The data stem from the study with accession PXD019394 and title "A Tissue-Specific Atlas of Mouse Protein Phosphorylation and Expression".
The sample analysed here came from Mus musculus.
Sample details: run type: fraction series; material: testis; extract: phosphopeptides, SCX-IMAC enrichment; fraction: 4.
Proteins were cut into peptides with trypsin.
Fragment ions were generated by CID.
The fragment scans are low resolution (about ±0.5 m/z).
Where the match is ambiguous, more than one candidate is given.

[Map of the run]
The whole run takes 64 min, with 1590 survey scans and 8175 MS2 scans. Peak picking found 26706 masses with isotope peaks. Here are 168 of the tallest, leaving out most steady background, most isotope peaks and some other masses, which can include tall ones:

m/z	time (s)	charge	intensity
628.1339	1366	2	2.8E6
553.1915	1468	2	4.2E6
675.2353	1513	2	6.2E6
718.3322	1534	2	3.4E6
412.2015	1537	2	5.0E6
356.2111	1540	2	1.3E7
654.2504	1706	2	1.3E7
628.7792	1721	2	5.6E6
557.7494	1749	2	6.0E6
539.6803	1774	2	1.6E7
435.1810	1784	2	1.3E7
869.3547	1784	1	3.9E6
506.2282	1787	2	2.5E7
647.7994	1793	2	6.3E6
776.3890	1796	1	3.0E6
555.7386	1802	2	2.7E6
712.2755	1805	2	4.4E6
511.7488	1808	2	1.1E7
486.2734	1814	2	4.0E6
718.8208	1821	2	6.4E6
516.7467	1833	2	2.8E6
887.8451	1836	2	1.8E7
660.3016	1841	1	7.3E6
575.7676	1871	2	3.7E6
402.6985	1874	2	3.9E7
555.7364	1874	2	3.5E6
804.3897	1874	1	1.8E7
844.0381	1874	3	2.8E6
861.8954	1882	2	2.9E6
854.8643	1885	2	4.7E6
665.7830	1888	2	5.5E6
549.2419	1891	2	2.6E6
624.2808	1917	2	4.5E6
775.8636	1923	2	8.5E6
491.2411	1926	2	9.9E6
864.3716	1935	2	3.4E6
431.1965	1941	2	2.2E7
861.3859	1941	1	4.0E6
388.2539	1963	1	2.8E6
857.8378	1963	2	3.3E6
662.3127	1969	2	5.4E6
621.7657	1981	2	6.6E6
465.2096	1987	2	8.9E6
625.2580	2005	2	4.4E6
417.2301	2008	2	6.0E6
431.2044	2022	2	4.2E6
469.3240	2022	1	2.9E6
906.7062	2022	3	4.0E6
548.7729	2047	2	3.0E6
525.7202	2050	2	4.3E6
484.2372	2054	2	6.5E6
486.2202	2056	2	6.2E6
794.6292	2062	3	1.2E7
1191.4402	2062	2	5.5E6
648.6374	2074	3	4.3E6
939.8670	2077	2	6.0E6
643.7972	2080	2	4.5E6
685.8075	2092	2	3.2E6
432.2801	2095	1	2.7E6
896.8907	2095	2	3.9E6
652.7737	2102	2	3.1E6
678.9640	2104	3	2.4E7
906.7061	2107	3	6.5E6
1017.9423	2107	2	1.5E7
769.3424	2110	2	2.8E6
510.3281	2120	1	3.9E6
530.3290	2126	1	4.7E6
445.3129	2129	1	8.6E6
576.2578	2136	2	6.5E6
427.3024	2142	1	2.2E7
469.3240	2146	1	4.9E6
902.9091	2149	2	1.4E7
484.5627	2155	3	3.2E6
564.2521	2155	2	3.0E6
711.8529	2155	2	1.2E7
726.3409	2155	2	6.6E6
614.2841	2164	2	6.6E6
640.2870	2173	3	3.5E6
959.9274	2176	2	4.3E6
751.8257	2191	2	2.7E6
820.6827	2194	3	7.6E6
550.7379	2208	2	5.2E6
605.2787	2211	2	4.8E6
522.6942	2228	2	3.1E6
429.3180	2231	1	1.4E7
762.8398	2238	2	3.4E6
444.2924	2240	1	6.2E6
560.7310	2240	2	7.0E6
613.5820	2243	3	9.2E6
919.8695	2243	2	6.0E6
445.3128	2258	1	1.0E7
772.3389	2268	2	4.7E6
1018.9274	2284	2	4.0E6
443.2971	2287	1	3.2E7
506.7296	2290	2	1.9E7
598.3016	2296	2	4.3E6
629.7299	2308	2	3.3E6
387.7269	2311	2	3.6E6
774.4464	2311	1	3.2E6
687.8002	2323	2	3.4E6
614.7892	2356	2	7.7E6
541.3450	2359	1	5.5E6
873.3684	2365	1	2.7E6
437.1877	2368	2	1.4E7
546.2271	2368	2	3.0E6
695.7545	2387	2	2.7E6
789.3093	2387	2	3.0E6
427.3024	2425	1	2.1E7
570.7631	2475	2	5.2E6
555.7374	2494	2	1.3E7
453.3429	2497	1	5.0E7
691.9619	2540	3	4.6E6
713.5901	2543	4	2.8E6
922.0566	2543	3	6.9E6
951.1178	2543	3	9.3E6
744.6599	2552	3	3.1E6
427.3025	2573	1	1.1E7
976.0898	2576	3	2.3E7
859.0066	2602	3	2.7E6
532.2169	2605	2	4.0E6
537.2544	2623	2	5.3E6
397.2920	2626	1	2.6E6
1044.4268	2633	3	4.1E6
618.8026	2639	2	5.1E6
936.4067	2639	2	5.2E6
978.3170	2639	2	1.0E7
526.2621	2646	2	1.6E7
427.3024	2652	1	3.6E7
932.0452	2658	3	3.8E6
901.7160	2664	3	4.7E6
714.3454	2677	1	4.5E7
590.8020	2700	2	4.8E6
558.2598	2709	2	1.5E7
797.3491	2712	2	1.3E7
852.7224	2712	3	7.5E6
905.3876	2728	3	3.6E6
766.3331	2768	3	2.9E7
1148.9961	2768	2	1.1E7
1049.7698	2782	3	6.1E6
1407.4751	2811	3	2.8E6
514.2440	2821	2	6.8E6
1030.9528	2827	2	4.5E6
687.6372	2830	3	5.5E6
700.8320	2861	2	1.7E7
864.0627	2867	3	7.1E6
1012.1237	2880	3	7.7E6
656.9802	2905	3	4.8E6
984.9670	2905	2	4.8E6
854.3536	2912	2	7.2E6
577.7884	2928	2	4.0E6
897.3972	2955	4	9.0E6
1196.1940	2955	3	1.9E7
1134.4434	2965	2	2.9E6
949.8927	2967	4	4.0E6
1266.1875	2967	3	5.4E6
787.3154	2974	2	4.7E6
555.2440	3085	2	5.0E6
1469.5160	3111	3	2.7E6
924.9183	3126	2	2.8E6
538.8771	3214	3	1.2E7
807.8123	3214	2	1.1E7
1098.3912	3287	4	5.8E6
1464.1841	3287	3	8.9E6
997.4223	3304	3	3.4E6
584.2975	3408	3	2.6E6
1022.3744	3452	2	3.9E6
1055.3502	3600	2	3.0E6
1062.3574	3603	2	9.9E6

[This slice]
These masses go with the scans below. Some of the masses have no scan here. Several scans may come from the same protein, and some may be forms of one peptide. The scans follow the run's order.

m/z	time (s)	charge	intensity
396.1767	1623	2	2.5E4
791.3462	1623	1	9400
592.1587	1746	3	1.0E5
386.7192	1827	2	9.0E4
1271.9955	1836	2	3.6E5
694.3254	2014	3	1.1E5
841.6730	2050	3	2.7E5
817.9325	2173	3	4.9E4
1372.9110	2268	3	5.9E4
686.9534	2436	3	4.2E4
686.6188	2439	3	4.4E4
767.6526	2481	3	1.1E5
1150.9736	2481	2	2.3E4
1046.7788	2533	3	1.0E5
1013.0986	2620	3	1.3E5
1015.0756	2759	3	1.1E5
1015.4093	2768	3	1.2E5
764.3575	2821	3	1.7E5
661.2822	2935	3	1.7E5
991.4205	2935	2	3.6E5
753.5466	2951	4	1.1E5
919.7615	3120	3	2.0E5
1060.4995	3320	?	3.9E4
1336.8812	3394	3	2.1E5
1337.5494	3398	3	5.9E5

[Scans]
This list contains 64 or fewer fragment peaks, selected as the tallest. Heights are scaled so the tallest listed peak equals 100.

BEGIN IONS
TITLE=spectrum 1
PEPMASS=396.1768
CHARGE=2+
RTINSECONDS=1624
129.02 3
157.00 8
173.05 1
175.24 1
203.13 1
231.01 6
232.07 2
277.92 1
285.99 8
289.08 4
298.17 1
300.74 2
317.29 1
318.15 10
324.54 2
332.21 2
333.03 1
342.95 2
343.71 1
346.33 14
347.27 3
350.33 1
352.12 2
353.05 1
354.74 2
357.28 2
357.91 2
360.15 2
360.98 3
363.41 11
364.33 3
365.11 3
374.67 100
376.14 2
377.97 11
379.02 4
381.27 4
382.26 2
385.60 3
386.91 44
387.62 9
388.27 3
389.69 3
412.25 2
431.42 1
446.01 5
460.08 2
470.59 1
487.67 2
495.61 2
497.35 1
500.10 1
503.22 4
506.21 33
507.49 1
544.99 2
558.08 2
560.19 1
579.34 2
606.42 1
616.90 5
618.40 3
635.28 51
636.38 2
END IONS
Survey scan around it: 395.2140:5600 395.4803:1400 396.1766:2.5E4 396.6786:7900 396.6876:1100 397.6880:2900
Candidate sequences:
#1 (carb)-LEC(cam)GGGR | probable
Peak identities: a(1) at 129.02 | b(1) at 157.00 | b(2) at 285.99 | y(3) at 289.08 | y(6)++ at 318.15 | y(4) at 346.33 | prec-H2O++ at 386.91 | b(3) at 446.01 | b(4) at 503.22 | y(5) at 506.21 | y(6) at 635.28 | y(6) 13C at 636.38

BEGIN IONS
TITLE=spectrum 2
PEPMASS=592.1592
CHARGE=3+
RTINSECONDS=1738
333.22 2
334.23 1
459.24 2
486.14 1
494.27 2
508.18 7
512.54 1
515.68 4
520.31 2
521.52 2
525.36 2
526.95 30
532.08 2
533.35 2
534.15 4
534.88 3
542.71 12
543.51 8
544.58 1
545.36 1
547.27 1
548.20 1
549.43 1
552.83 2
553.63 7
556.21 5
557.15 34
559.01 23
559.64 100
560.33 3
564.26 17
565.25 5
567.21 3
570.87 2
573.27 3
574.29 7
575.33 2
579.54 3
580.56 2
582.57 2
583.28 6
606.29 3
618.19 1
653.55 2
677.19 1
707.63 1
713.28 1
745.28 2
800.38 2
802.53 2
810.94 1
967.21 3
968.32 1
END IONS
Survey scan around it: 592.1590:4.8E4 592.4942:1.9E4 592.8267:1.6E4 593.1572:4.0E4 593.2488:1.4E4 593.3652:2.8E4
Candidate sequences: no confident match

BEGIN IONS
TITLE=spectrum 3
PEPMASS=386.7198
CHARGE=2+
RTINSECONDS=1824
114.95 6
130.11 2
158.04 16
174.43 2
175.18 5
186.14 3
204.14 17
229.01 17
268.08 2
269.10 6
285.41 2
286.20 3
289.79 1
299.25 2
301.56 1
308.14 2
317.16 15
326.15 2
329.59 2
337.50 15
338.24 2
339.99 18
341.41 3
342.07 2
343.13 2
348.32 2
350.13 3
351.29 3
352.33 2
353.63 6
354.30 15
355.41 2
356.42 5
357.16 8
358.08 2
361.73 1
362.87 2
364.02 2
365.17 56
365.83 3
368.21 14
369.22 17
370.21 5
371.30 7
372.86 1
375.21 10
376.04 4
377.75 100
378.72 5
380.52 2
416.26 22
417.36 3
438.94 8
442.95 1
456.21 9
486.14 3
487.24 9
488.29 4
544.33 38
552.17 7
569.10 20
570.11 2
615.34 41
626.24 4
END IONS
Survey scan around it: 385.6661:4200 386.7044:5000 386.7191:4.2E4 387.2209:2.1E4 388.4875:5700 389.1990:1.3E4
Candidate sequences:
#1 (carb)-NAGAVIGK | likely
Peak identities: b(1) at 158.04 | y(2)-H2O at 186.14 | y(2) at 204.14 | b(2) at 229.01 | b(3)-H2O at 268.08 | b(3)-NH3 at 269.10 | b(3) at 286.20 | y(3) at 317.16 | b(4) at 357.16 | b(4) 13C at 358.08 | prec-H2O++ at 377.75 | y(4) at 416.26 | y(4) 13C at 417.36 | b(5) at 456.21 | y(5) at 487.24 | y(5) 13C at 488.29 | y(6) at 544.33 | b(6)-NH3 at 552.17 | y(7) at 615.34 | b(7) at 626.24

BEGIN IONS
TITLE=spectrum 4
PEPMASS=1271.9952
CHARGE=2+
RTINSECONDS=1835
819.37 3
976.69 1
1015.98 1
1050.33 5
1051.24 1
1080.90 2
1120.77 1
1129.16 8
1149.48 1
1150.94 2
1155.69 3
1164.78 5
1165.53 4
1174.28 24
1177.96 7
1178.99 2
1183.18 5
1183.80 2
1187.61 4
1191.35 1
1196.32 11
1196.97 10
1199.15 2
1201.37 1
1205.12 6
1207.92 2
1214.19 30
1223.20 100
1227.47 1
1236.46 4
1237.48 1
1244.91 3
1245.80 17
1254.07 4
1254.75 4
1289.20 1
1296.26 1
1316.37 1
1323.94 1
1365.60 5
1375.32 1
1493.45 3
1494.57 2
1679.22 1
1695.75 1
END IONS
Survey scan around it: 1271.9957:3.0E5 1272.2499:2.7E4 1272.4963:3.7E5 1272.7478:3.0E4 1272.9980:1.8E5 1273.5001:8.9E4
Candidate sequences:
#1 STPES(ph)GESDKES(ph)VGSSSLGNEGSR | unlikely
#2 STPESGES(ph)DKES(ph)VGSSSLGNEGSR | unlikely
#3 S(ph)T(ph)PESGESDKESVGSSSLGNEGSR | unlikely
#4 ST(ph)PES(ph)GESDKESVGSSSLGNEGSR | unlikely
Positional isomers that this scan does not fully resolve.
Peak identities for the first candidate: y(8) at 819.37 | y(11) at 1050.33 | y(11) 13C at 1051.24 | y(22)++ at 1177.96 | prec-H3PO4++ at 1223.20 | b(13) at 1493.45 | b(13) 13C at 1494.57

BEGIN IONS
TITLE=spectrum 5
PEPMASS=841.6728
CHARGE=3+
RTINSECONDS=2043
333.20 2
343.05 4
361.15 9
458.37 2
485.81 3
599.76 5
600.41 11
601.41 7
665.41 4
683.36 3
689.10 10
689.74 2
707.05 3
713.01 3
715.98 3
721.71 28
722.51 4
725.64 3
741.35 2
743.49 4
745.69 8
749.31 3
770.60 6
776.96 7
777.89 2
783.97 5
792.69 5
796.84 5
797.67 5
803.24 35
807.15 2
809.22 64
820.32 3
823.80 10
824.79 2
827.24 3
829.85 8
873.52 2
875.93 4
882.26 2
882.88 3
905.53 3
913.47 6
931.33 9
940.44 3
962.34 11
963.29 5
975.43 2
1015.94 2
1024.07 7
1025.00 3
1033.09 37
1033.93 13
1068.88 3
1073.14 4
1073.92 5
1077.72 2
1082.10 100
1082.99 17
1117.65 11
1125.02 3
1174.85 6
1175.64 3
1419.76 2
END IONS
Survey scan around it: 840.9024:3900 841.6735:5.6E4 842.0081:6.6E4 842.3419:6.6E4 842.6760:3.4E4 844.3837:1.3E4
Candidate sequences: unassigned

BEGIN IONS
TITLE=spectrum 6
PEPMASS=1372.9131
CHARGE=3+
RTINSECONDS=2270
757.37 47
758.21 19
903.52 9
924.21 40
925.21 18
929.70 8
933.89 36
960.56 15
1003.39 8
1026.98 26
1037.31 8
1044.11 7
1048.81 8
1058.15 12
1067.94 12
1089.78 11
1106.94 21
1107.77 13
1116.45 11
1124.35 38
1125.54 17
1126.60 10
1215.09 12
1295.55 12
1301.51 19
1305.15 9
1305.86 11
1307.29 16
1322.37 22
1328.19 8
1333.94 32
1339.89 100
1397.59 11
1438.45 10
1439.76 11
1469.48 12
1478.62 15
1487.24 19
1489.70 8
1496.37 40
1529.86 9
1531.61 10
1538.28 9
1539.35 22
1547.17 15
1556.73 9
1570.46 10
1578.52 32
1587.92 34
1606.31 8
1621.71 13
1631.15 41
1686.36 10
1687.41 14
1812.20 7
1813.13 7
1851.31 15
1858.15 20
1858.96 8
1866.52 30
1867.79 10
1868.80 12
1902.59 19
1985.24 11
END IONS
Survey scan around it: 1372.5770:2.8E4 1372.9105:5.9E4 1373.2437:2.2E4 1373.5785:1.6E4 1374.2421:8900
Candidate sequences:
#1 AETVSQSQKS(ph)PVSNYSEC(cam)DAPGNSNSSVSIS(ph)PPAESEK as its M+2 isotope | unlikely
#2 AETVS(ph)QSQKSPVSNYSEC(cam)DAPGNSNSSVSIS(ph)PPAESEK as its M+2 isotope | unlikely
#3 AETVSQSQKSPVSNY(ph)SEC(cam)DAPGNSNSSVSIS(ph)PPAESEK as its M+2 isotope | unlikely
#4 AETVSQS(ph)QKSPVSNYSEC(cam)DAPGNSNSSVSIS(ph)PPAESEK as its M+2 isotope | unlikely
Positional isomers that this scan does not fully resolve.
Peak identities for the first candidate: y(7) at 757.37 | y(7) 13C at 758.21 | y(8) at 924.21 | y(8) 13C at 925.21 | y(18)++ at 933.89 | y(20)++ at 1026.98 | y(9) at 1037.31 | y(21)-H3PO4++ at 1058.15 | y(21)++ at 1106.94 | y(10) at 1124.35 | y(10) 13C at 1125.54 | y(23)++ at 1215.09 | b(12) at 1322.37 | prec-H3PO4+++ at 1339.89 | b(28)++ at 1496.37 | b(29)++ at 1539.35 | b(30)-H3PO4++ at 1547.17 | y(29)++ at 1578.52 | b(31)-H3PO4++ at 1631.15 | b(34)++ at 1812.20 | y(35)-H3PO4++ or y(34)++ at 1858.15 | y(18) at 1866.52 | b(35)-H2O++ at 1867.79 | b(17) at 1902.59 | b(37)++ at 1985.24

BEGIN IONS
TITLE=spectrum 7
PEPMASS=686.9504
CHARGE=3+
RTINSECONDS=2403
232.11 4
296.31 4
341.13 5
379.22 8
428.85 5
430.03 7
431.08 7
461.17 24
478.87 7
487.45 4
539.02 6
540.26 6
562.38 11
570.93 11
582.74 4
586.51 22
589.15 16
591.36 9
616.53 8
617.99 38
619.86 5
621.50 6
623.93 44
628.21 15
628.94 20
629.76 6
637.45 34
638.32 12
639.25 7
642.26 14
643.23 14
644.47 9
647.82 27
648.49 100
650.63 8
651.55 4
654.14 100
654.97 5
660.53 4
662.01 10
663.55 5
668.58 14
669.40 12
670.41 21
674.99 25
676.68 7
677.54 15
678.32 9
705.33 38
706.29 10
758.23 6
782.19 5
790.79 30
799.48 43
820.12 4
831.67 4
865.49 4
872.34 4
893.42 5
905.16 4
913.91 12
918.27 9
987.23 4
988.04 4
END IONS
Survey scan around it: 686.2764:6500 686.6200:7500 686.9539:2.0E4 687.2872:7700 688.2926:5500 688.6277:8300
Candidate sequences:
#1 VPTYPEAC(cam)S(ph)PGNGGPDFGR as its M+1 isotope | likely
#2 VPTYPEAC(cam)S(ph)PGN(deam)GGPDFGR | unlikely
Either deamidation, or the instrument picked a heavier isotope.
Peak identities for the first candidate: y(2) at 232.11 | y(5)++ at 296.31 | y(3) at 379.22 | b(4) at 461.17 | y(10)++ at 487.45 | y(11)++ at 570.93 | y(5) at 591.36 | b(12)-H3PO4++ at 628.21 | y(13)-H3PO4++ at 637.45 | y(6) at 648.49 | y(12)++ at 650.63 | prec-H3PO4+++ at 654.14 | b(12)++ or y(13)-H2O++ at 677.54 | y(7) at 705.33 | y(7) 13C at 706.29 | b(7) at 758.23 | y(15)++ at 799.48 | b(18)-H3PO4++ at 893.42 | b(17)++ at 913.91 | b(8) at 918.27

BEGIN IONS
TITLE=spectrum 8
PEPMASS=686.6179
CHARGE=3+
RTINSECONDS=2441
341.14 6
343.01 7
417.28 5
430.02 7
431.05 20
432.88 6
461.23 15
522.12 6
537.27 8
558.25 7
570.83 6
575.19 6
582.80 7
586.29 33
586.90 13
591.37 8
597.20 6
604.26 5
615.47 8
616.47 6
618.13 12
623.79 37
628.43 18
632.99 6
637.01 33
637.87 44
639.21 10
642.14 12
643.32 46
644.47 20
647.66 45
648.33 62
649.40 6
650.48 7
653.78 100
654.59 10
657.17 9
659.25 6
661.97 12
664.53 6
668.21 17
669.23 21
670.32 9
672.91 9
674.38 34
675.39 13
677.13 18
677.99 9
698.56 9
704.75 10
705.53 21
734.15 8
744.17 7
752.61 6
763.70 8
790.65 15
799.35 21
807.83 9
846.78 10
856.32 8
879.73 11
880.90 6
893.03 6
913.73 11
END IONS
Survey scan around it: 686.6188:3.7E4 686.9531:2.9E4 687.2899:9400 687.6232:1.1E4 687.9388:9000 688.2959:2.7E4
Candidate sequences:
#1 VPTYPEAC(cam)S(ph)PGNGGPDFGR | confident
Peak identities: b(4) at 461.23 | b(5) at 558.25 | y(11)++ at 570.83 | y(5) at 591.37 | b(12)-H3PO4++ at 628.43 | y(6) at 648.33 | y(6) 13C at 649.40 | prec-H3PO4+++ at 653.78 | y(7) at 705.53 | y(15)++ at 799.35 | b(17)++ at 913.73

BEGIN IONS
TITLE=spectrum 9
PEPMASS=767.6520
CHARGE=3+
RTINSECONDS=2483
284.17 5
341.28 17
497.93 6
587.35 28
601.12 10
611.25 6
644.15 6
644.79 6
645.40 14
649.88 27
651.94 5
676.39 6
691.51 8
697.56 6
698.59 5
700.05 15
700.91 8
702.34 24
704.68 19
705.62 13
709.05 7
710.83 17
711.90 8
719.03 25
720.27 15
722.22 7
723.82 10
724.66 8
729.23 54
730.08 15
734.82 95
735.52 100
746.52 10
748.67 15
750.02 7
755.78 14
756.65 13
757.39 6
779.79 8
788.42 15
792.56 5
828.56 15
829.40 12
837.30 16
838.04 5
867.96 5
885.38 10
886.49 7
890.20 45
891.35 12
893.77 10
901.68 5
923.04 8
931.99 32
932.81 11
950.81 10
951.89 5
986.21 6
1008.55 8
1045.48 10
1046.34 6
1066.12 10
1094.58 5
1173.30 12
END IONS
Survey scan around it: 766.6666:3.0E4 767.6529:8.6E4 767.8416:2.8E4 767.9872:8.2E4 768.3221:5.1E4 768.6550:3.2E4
Candidate sequences:
#1 LGDDNLC(cam)NTPRLS(ph)PC(cam)S(ph)PPK | probable
#2 LGDDNLC(cam)NT(ph)PRLS(ph)PC(cam)SPPK | unlikely
#3 LGDDNLC(cam)NT(ph)PRLSPC(cam)S(ph)PPK | unlikely
Positional isomers that this scan does not fully resolve.
Peak identities for the first candidate: y(3) at 341.28 | y(10)-H3PO4++ or y(9)++ at 601.12 | b(6)-NH3 at 611.25 | y(10)++ at 649.88 | b(12)-H2O++ at 676.39 | y(11)-H2O++ at 691.51 | prec-H3PO4+++ at 734.82 | y(12)++ at 757.39 | b(7) at 788.42 | y(13)-H2O++ at 828.56 | y(13)++ at 837.30 | y(14)++ at 893.77 | b(16)-H3PO4++ at 931.99 | y(15)++ at 950.81 | y(16)++ at 1008.55 | y(8) at 1045.48 | y(8) 13C at 1046.34 | y(17)++ at 1066.12 | y(18)++ at 1094.58

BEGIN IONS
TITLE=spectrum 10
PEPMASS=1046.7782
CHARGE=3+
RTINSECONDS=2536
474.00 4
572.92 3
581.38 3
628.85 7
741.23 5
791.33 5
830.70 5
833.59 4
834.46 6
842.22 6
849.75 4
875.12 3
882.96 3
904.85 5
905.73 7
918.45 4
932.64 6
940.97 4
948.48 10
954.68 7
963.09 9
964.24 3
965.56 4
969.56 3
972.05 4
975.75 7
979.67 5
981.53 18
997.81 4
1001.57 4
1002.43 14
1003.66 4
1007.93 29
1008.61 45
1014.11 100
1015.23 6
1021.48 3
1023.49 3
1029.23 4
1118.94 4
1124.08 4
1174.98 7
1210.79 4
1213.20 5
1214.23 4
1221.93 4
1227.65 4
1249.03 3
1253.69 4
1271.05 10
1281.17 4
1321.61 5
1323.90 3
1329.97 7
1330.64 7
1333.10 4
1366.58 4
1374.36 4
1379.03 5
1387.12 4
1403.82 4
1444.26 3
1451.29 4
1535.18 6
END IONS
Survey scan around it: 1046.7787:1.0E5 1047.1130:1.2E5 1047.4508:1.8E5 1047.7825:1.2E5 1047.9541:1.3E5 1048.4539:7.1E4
Candidate sequences:
#1 GPLNSESSNQSLC(cam)S(ph)VGSLSDKEVET(ph)PEK | unlikely
#2 GPLNSESSNQSLC(cam)SVGSLS(ph)DKEVET(ph)PEK | unlikely
#3 GPLNSESSNQSLC(cam)S(ph)VGSLS(ph)DKEVETPEK | unlikely
#4 GPLNSESSNQSLC(cam)SVGS(ph)LSDKEVET(ph)PEK | unlikely
Positional isomers that this scan does not fully resolve.
Peak identities for the first candidate: y(11)-H3PO4++ at 628.85 | y(15)++ at 882.96 | y(16)++ at 963.09 | b(20)-H3PO4++ at 1001.57 | prec-H3PO4+++ at 1014.11 | y(8)-H2O at 1021.48 | y(21)++ at 1227.65 | y(22)++ at 1271.05 | y(24)++ at 1379.03 | y(25)-H3PO4++ at 1387.12

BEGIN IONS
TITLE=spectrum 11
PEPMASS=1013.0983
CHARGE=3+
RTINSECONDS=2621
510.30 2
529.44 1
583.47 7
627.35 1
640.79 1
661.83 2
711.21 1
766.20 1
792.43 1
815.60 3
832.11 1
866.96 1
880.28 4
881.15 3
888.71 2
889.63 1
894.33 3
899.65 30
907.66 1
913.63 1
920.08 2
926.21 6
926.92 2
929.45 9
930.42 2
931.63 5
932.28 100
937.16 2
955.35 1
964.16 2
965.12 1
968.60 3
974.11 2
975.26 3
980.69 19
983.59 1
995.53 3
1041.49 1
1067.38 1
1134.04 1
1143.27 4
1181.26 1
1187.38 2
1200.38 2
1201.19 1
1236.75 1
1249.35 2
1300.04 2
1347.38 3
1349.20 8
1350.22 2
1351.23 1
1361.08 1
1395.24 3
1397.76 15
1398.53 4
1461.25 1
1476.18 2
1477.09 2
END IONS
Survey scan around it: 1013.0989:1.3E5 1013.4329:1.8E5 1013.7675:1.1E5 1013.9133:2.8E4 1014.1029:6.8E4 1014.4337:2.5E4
Candidate sequences:
#1 DQPPEADGQELPLEAS(ph)DPESRS(ph)PLSGR | possible
#2 DQPPEADGQELPLEAS(ph)DPES(ph)RSPLSGR | unlikely
#3 DQPPEADGQELPLEASDPES(ph)RS(ph)PLSGR | unlikely
#4 DQPPEADGQELPLEAS(ph)DPESRSPLS(ph)GR | unlikely
Positional isomers that this scan does not fully resolve.
Peak identities for the first candidate: y(10)++ at 583.47 | y(16)-H3PO4++ at 880.28 | y(25)-H3PO4+++ or y(24)+++ at 899.65 | y(16)++ at 929.45 | y(25)+++ at 932.28 | prec-H3PO4+++ at 980.69 | y(20)++ at 1143.27 | y(21)++ at 1200.38 | y(24)++ at 1349.20 | y(25)++ at 1397.76

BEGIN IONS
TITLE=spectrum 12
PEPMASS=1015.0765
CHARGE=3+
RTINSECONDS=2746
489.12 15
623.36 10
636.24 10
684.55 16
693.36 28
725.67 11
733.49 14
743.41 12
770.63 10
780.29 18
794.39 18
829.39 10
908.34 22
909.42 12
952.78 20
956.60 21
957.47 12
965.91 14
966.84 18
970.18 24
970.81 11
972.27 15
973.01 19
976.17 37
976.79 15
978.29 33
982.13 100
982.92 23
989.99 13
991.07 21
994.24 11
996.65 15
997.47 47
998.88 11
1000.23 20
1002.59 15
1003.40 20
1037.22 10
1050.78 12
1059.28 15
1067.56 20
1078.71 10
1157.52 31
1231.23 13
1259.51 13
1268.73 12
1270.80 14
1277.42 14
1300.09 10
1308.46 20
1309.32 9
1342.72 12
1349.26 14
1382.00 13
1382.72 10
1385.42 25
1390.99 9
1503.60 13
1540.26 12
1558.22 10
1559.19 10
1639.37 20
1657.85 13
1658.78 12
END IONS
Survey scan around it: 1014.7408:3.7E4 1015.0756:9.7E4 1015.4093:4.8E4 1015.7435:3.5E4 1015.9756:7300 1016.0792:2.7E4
Candidate sequences:
#1 ELAITDS(ph)EHS(ph)DAEVSC(cam)TENGTFNLSR as its M+1 isotope | unlikely
#2 ELAIT(ph)DSEHS(ph)DAEVSC(cam)TENGTFNLSR as its M+1 isotope | unlikely
#3 ELAIT(ph)DS(ph)EHSDAEVSC(cam)TENGTFNLSR as its M+1 isotope | unlikely
Positional isomers that this scan does not fully resolve.
Peak identities for the first candidate: y(4) at 489.12 | y(5) at 636.24 | y(12)++ at 693.36 | y(7) at 794.39 | b(14)++ at 829.39 | y(8) at 908.34 | y(8) 13C at 909.42 | b(16)++ at 952.78 | b(9)-H3PO4 at 978.29 | prec-H3PO4+++ at 982.13 | b(17)-H2O++ at 994.24 | b(17)++ or y(18)-H3PO4++ at 1003.40 | y(9) at 1037.22 | y(22)-H3PO4++ at 1259.51 | b(22)++ at 1277.42 | y(22)++ at 1308.46 | b(24)-H2O++ at 1382.00 | y(12) at 1385.42 | b(24)++ at 1390.99

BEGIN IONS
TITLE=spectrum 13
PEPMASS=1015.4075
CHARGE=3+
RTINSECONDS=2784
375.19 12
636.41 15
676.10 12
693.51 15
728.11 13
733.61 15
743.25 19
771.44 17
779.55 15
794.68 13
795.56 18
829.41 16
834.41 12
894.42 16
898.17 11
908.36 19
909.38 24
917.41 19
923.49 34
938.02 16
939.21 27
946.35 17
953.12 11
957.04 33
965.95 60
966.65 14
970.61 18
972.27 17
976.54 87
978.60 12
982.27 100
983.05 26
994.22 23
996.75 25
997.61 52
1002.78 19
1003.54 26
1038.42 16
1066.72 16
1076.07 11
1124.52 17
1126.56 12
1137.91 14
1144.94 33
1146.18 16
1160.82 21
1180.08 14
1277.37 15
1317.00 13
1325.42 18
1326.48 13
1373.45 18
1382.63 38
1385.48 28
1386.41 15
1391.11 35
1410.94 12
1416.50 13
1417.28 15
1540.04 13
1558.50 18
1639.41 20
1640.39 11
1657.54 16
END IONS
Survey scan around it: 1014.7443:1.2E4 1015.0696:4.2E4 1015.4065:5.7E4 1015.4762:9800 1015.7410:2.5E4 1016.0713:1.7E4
Candidate sequences:
#1 ELAIT(ph)DSEHS(ph)DAEVSC(cam)TEN(deam)GTFNLSR as its M+1 isotope | possible
#2 ELAIT(ph)DS(ph)EHSDAEVSC(cam)TENGTFNLSR as its M+2 isotope | unlikely
#3 ELAIT(ph)DSEHS(ph)DAEVSC(cam)TENGTFNLSR as its M+2 isotope | unlikely
#4 ELAITDS(ph)EHS(ph)DAEVSC(cam)TENGTFNLSR as its M+2 isotope | unlikely
Peak identities for the first candidate: y(3) at 375.19 | y(5) at 636.41 | y(13)++ at 743.25 | b(14)++ at 829.41 | y(8) at 909.38 | b(8) at 939.21 | b(16)++ at 953.12 | y(25)+++ at 972.27 | prec-H3PO4+++ at 982.27 | b(17)++ at 1003.54 | y(9) at 1038.42 | b(20)-H2O++ at 1144.94 | y(20)++ at 1160.82 | b(24)-H2O++ at 1382.63 | b(24)++ at 1391.11 | b(13) at 1558.50 | b(14) at 1657.54

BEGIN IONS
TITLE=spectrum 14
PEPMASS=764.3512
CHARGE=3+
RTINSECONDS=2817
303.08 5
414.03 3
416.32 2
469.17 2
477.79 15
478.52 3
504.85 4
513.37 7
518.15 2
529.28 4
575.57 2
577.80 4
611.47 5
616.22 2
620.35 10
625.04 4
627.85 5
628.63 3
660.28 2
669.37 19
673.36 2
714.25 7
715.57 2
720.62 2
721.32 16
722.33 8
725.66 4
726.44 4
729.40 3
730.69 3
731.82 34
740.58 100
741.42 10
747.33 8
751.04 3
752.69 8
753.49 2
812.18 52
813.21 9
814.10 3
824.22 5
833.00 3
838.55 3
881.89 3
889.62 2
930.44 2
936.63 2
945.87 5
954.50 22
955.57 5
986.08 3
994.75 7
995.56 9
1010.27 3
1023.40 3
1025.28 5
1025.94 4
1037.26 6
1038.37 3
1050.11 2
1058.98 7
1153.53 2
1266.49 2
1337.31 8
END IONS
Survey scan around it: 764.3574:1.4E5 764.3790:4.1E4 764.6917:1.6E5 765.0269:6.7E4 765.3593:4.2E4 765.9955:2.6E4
Candidate sequences:
#1 HS(ph)SGS(ph)PVPQTQAPQSLLLGAR | possible
#2 HSS(ph)GS(ph)PVPQTQAPQSLLLGAR | possible
Positional isomers that this scan does not fully resolve.
Peak identities for the first candidate: y(3) at 303.08 | y(4) at 416.32 | y(9)++ at 477.79 | y(10)++ at 513.37 | b(5)-H3PO4 at 518.15 | y(5) at 529.28 | b(12)-H3PO4++ at 620.35 | y(12)++ at 627.85 | b(12)++ at 669.37 | b(7)-H3PO4 at 714.25 | y(7) at 729.40 | prec-H3PO4+++ at 731.82 | y(14)++ at 740.58 | b(7) at 812.18 | b(7) 13C at 813.21 | b(16)-H3PO4++ at 833.00 | y(16)++ at 838.55 | b(16)++ at 881.89 | b(17)-H3PO4++ at 889.62 | b(18)-H3PO4++ at 945.87 | y(9) at 954.50 | y(9) 13C at 955.57 | b(19)++ at 1023.40 | b(9) at 1037.26 | b(9) 13C at 1038.37 | b(20)++ at 1058.98 | y(11) at 1153.53 | b(11) at 1266.49 | b(12) at 1337.31

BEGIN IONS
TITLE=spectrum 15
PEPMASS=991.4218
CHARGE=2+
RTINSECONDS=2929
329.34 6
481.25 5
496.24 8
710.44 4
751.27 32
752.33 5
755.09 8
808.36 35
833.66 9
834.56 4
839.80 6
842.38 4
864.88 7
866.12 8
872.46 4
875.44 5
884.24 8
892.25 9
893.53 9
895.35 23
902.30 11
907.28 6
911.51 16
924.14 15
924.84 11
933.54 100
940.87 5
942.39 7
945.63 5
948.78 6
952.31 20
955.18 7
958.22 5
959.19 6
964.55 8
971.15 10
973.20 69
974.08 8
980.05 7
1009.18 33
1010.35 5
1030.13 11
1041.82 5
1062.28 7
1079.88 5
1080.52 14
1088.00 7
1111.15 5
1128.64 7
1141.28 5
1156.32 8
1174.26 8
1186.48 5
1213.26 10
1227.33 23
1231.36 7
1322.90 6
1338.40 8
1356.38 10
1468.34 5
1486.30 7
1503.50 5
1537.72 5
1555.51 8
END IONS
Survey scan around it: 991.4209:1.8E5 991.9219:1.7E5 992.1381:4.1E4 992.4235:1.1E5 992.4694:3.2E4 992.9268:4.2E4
Candidate sequences:
#1 ISDYFEFAGGSGPGTS(ph)PGR | probable
Peak identities: y(8)-H3PO4 at 710.44 | y(7) at 751.27 | b(6) at 755.09 | y(8) at 808.36 | y(16)++ at 833.66 | y(17)-H3PO4++ at 842.38 | b(7)-H2O at 884.24 | y(9) at 895.35 | b(7) at 902.30 | y(11)-H3PO4 at 911.51 | y(10) at 952.31 | b(8)-H2O at 955.18 | b(8) at 973.20 | b(8) 13C at 974.08 | y(11) at 1009.18 | y(11) 13C at 1010.35 | b(9) at 1030.13 | y(12)-H2O at 1062.28 | y(12) at 1080.52 | b(11)-H2O at 1156.32 | b(11) at 1174.26 | b(12)-H2O at 1213.26 | y(13) at 1227.33 | b(12) at 1231.36 | y(14)-H2O at 1338.40 | y(14) at 1356.38 | b(15)-H2O at 1468.34 | y(15) at 1503.50 | b(16)-H3PO4 at 1555.51

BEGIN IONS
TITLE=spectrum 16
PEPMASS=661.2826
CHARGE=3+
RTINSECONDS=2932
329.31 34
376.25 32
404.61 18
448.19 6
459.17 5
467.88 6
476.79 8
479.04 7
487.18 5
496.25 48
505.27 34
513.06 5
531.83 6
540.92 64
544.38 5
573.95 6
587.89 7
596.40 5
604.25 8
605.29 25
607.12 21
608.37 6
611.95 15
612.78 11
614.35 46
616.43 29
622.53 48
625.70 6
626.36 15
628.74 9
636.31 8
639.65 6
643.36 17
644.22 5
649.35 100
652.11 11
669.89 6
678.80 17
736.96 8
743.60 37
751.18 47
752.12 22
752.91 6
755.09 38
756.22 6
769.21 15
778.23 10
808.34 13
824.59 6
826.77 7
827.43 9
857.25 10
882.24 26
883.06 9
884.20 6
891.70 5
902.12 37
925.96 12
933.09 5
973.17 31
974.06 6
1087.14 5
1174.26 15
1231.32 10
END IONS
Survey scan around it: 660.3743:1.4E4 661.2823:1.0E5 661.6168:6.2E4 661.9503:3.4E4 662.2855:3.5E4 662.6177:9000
The same neutral mass as scan 15, at another charge and at about the same time. The peaks in common include that scan's b(6), b(7), b(8), b(11), b(12), y(7) and y(8).
Candidate sequences:
#1 ISDYFEFAGGSGPGTS(ph)PGR | confident
Peak identities: y(3) at 329.31 | y(7)++ at 376.25 | y(8)++ at 404.61 | y(9)++ at 448.19 | y(10)++ at 476.79 | y(4) or y(11)-H2O++ at 496.25 | y(11)++ at 505.27 | y(12)++ at 540.92 | b(11)++ at 587.89 | y(13)-H2O++ at 605.29 | b(12)-H2O++ at 607.12 | y(13)++ at 614.35 | b(12)++ at 616.43 | b(5) at 626.36 | prec-H3PO4+++ at 628.74 | y(14)++ at 678.80 | b(15)++ at 743.60 | y(7) at 751.18 | b(6) at 755.09 | b(6) 13C at 756.22 | b(16)-H3PO4++ at 778.23 | y(8) at 808.34 | b(17)-H3PO4++ at 826.77 | b(16)++ at 827.43 | y(17)-H2O++ at 882.24 | b(7) at 902.12 | b(8) at 973.17 | b(8) 13C at 974.06 | b(10) at 1087.14 | b(11) at 1174.26 | b(12) at 1231.32

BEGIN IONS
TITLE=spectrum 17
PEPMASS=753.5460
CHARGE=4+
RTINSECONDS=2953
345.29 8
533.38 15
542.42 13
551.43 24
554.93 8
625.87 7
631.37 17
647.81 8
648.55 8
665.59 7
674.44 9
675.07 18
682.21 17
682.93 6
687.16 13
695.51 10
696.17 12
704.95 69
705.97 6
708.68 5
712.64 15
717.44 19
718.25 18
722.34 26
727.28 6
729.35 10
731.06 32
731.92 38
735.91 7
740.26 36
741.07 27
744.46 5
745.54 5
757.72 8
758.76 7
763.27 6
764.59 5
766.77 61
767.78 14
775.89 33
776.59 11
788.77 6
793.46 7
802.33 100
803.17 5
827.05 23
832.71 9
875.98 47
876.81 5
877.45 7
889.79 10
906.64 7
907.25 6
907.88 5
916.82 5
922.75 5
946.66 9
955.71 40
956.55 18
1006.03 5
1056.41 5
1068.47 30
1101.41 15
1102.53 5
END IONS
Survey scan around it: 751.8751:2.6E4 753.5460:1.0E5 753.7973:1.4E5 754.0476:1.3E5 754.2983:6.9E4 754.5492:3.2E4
Candidate sequences:
#1 ATDS(ph)HSDS(ph)EEELAAFC(cam)PQLDDSTVAR | unlikely
#2 ATDSHS(ph)DS(ph)EEELAAFC(cam)PQLDDSTVAR | unlikely
#3 AT(ph)DSHSDS(ph)EEELAAFC(cam)PQLDDSTVAR | unlikely
#4 ATDS(ph)HS(ph)DSEEELAAFC(cam)PQLDDSTVAR | unlikely
Positional isomers that this scan does not fully resolve.
Peak identities for the first candidate: y(3) at 345.29 | y(5) at 533.38 | y(10)++ at 551.43 | b(11)-H3PO4++ at 625.87 | b(11)++ at 675.07 | b(12)-H3PO4++ at 682.21 | b(7)-H3PO4 at 696.17 | y(12)++ at 704.95 | prec-H3PO4++++ at 729.35 | b(12)++ at 731.06 | y(13)++ at 740.26 | y(7) at 763.27 | b(13)++ at 766.77 | y(14)++ at 775.89 | b(14)++ at 802.33 | b(15)-H3PO4++ at 827.05 | y(15)++ at 832.71 | b(15)++ at 875.98 | b(16)-H3PO4++ at 906.64 | b(16)-H2O++ at 946.66 | b(16)++ at 955.71 | b(18)++ at 1068.47 | y(10) at 1101.41 | y(10) 13C at 1102.53

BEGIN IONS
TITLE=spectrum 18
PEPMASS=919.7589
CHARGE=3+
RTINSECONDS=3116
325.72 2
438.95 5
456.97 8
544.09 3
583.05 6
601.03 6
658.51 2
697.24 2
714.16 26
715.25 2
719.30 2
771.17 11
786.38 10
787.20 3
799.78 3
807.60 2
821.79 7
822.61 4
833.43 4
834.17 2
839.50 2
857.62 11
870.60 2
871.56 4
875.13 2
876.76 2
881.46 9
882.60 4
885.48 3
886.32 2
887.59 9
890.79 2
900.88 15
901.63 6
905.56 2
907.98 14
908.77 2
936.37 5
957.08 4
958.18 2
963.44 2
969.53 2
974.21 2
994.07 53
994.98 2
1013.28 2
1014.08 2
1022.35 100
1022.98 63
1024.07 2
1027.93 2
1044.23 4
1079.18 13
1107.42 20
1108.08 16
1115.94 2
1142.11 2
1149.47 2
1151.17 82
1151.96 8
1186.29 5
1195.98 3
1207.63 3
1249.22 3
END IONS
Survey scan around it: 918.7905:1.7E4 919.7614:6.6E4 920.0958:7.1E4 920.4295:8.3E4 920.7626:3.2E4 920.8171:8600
Candidate sequences:
#1 (ac)-AETLSGLGDASAAGAAAVS(ph)SAASETGTRR | possible
#2 (ac)-AETLSGLGDASAAGAAAVSS(ph)AASETGTRR | unlikely
#3 (ac)-AETLSGLGDASAAGAAAVSSAAS(ph)ETGTRR | unlikely
Positional isomers that this scan does not fully resolve.
Peak identities for the first candidate: b(4) at 456.97 | b(5) at 544.09 | b(6)-H2O at 583.05 | b(6) at 601.03 | b(7) at 714.16 | b(7) 13C at 715.25 | b(8) at 771.17 | y(16)++ at 786.38 | y(17)++ at 821.79 | y(18)++ at 857.62 | y(19)++ at 900.88 | y(20)++ at 936.37 | y(21)++ at 994.07 | y(22)++ at 1022.35 | b(11) at 1044.23 | y(23)++ at 1079.18 | y(24)++ at 1107.42 | y(25)++ at 1151.17 | b(13) at 1186.29

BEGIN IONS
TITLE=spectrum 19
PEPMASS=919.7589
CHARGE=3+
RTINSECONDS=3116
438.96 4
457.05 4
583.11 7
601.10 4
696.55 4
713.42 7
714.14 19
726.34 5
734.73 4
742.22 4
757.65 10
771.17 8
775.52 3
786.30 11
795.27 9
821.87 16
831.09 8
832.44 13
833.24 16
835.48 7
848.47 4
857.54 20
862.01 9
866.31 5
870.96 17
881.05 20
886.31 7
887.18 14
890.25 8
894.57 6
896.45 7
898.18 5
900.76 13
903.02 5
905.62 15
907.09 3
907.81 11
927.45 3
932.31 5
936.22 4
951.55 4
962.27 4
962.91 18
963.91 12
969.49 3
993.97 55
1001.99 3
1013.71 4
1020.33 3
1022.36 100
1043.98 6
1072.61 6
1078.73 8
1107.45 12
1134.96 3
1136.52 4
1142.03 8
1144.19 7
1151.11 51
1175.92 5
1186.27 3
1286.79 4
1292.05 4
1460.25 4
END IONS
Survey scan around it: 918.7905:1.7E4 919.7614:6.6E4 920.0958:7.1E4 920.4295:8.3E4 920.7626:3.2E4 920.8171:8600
Candidate sequences:
#1 (ac)-AETLSGLGDASAAGAAAVS(ph)SAASETGTRR | unlikely
#2 (ac)-AETLSGLGDASAAGAAAVSS(ph)AASETGTRR | unlikely
#3 (ac)-AETLSGLGDASAAGAAAVSSAAS(ph)ETGTRR | unlikely
#4 (ac)-AETLSGLGDASAAGAAAVSSAASET(ph)GTRR | unlikely
Positional isomers that this scan does not fully resolve.
Peak identities for the first candidate: y(15)++ at 757.65 | y(16)++ at 786.30 | y(17)++ at 821.87 | y(27)-H2O+++ at 833.24 | y(18)++ at 857.54 | b(19)++ at 862.01 | b(9) at 886.31 | prec-H3PO4+++ at 887.18 | y(19)++ at 900.76 | b(20)++ at 905.62 | y(21)++ at 993.97 | y(22)++ at 1022.36 | y(24)++ at 1107.45 | b(25)++ at 1134.96 | y(25)++ at 1151.11 | b(28)++ at 1292.05

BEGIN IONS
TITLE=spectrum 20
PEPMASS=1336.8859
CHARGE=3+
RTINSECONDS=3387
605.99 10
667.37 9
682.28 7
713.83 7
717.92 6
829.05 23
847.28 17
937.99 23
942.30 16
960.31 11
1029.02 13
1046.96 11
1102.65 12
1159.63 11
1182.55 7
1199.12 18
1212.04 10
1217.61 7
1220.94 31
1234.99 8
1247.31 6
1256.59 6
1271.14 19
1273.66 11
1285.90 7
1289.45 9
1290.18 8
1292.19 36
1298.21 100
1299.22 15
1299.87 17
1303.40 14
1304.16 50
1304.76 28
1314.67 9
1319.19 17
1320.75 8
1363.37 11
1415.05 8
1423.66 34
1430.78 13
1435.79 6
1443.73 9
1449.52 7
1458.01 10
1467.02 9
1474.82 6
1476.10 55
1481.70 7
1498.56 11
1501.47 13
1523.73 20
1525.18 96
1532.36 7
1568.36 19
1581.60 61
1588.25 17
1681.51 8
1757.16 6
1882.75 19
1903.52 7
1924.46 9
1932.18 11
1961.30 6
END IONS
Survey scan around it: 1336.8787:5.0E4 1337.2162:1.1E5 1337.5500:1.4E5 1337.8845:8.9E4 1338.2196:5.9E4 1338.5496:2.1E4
Candidate sequences:
#1 SQEDEEEISTS(ph)PGVSEFVS(ph)DAFDTC(cam)SLNQEDLRK | unlikely
#2 SQEDEEEISTS(ph)PGVS(ph)EFVSDAFDTC(cam)SLNQEDLRK | unlikely
#3 SQEDEEEISTS(ph)PGVSEFVSDAFDTC(cam)S(ph)LNQEDLRK | unlikely
Positional isomers that this scan does not fully resolve.
Peak identities for the first candidate: y(11)++ at 682.28 | b(7) at 847.28 | b(8)-H2O at 942.30 | b(8) at 960.31 | y(9) at 1102.65 | y(20)-H2O++ at 1212.04 | y(20)++ at 1220.94 | y(22)-H2O++ at 1290.18 | prec-H3PO4+++ at 1304.16 | b(23)-H2O++ or b(12)-H3PO4 at 1314.67 | y(26)-H3PO4++ at 1476.10 | y(25)++ at 1481.70 | y(26)++ at 1525.18 | b(14) at 1568.36 | y(27)++ at 1581.60 | b(33)-H3PO4++ at 1882.75 | b(33)++ at 1932.18 | y(33)++ at 1961.30

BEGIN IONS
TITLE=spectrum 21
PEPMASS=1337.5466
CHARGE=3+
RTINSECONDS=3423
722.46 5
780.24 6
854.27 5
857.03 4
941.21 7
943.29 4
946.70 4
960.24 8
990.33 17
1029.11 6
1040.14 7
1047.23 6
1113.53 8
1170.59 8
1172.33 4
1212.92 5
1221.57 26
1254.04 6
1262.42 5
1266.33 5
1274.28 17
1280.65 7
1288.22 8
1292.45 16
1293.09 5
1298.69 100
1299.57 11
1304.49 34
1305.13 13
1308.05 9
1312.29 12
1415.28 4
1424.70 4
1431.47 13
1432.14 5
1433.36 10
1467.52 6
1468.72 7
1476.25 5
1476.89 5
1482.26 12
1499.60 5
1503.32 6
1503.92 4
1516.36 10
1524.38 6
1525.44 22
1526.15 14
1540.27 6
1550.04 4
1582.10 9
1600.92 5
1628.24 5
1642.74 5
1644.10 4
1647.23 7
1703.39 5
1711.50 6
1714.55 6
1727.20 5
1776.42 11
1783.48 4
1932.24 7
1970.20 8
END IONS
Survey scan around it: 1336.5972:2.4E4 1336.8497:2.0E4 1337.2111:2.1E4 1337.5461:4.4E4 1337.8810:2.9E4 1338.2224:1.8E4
Candidate sequences:
#1 SQEDEEEISTSPGVS(ph)EFVSDAFDTC(cam)S(ph)LN(deam)QEDLRK as its M+1 isotope | possible
#2 SQEDEEEISTSPGVS(ph)EFVSDAFDTC(cam)S(ph)LNQ(deam)EDLRK as its M+1 isotope | unlikely
#3 SQEDEEEISTS(ph)PGVSEFVSDAFDTC(cam)S(ph)LNQEDLRK as its M+2 isotope | unlikely
#4 SQEDEEEISTS(ph)PGVSEFVSDAFDT(ph)C(cam)SLNQEDLRK as its M+2 isotope | unlikely
Peak identities for the first candidate: b(8)-NH3 at 943.29 | b(8) at 960.24 | y(16)++ at 990.33 | y(17)++ at 1040.14 | b(9) at 1047.23 | y(18)++ at 1113.53 | prec-H3PO4+++ at 1304.49 | y(24)++ at 1431.47 | y(25)-H3PO4++ at 1433.36 | y(26)-H3PO4++ at 1476.89 | y(25)++ at 1482.26 | y(26)++ at 1525.44 | y(27)++ at 1582.10 | y(29)++ at 1711.50 | b(33)++ at 1932.24

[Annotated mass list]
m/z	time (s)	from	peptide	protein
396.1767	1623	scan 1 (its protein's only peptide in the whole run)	(carb)-LEC(cam)GGGR	Aldh1a1 (or a close relative) (rests on one peptide)
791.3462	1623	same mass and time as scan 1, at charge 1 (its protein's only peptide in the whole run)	(carb)-LEC(cam)GGGR	Aldh1a1 (or a close relative) (rests on one peptide)
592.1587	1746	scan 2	unassigned	-
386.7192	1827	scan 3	(carb)-NAGAVIGK (uncertain)	Hnrnpk, if the peptide is right
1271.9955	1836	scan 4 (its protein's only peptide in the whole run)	STPES(ph)GESDKES(ph)VGSSSLGNEGSR (only a guess)	Otud7b, if the peptide is right (rests on one peptide)
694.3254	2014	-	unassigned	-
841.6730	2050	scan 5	unassigned	-
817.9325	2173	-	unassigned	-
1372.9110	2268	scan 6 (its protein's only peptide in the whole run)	AETVSQSQKS(ph)PVSNYSEC(cam)DAPGNSNSSVSIS(ph)PPAESEK as its M+2 isotope (only a guess)	Scaf11, if the peptide is right (rests on one peptide)
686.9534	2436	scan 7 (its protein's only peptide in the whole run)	VPTYPEAC(cam)S(ph)PGNGGPDFGR as its M+1 isotope (uncertain)	Spatc1l (rests on one peptide)
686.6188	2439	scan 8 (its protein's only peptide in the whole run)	VPTYPEAC(cam)S(ph)PGNGGPDFGR	Spatc1l (rests on one peptide)
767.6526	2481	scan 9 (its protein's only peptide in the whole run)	LGDDNLC(cam)NTPRLS(ph)PC(cam)S(ph)PPK (site uncertain)	Cdc6 (rests on one peptide)
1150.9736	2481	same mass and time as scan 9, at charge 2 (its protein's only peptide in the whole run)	LGDDNLC(cam)NTPRLS(ph)PC(cam)S(ph)PPK (site uncertain)	Cdc6 (rests on one peptide)
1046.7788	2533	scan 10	GPLNSESSNQSLC(cam)S(ph)VGSLSDKEVET(ph)PEK (only a guess)	Tlk2 (or a close relative), if the peptide is right
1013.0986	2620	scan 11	DQPPEADGQELPLEAS(ph)DPESRS(ph)PLSGR (site uncertain)	Camkk2 (or a close relative)
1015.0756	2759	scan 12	ELAITDS(ph)EHS(ph)DAEVSC(cam)TENGTFNLSR as its M+1 isotope (site uncertain)	Retreg3
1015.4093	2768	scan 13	ELAIT(ph)DSEHS(ph)DAEVSC(cam)TEN(deam)GTFNLSR as its M+1 isotope (only a guess)	Retreg3, if the peptide is right
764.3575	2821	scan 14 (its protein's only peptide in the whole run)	HS(ph)SGS(ph)PVPQTQAPQSLLLGAR (site uncertain)	Ulk2 (rests on one peptide)
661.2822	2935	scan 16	ISDYFEFAGGSGPGTS(ph)PGR	Tlk2
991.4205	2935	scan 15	ISDYFEFAGGSGPGTS(ph)PGR	Tlk2
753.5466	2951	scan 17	ATDS(ph)HSDS(ph)EEELAAFC(cam)PQLDDSTVAR (site uncertain)	Retreg3
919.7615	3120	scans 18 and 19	(ac)-AETLSGLGDASAAGAAAVS(ph)SAASETGTRR (only a guess)	Safb, if the peptide is right
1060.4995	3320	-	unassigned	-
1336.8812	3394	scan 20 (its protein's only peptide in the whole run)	SQEDEEEISTS(ph)PGVSEFVS(ph)DAFDTC(cam)SLNQEDLRK (only a guess)	Syap1, if the peptide is right (rests on one peptide)
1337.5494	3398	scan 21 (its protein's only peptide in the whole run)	SQEDEEEISTSPGVS(ph)EFVSDAFDTC(cam)S(ph)LN(deam)QEDLRK as its M+1 isotope (uncertain)	Syap1, if the peptide is right (rests on one peptide)

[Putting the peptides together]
- Scans 12 and 17: 2 peptides of Reticulophagy regulator 3 (Retreg3, Q9CQV4). These scans cover residues 253-304 of its 466 residues. Scan 13 may belong here too.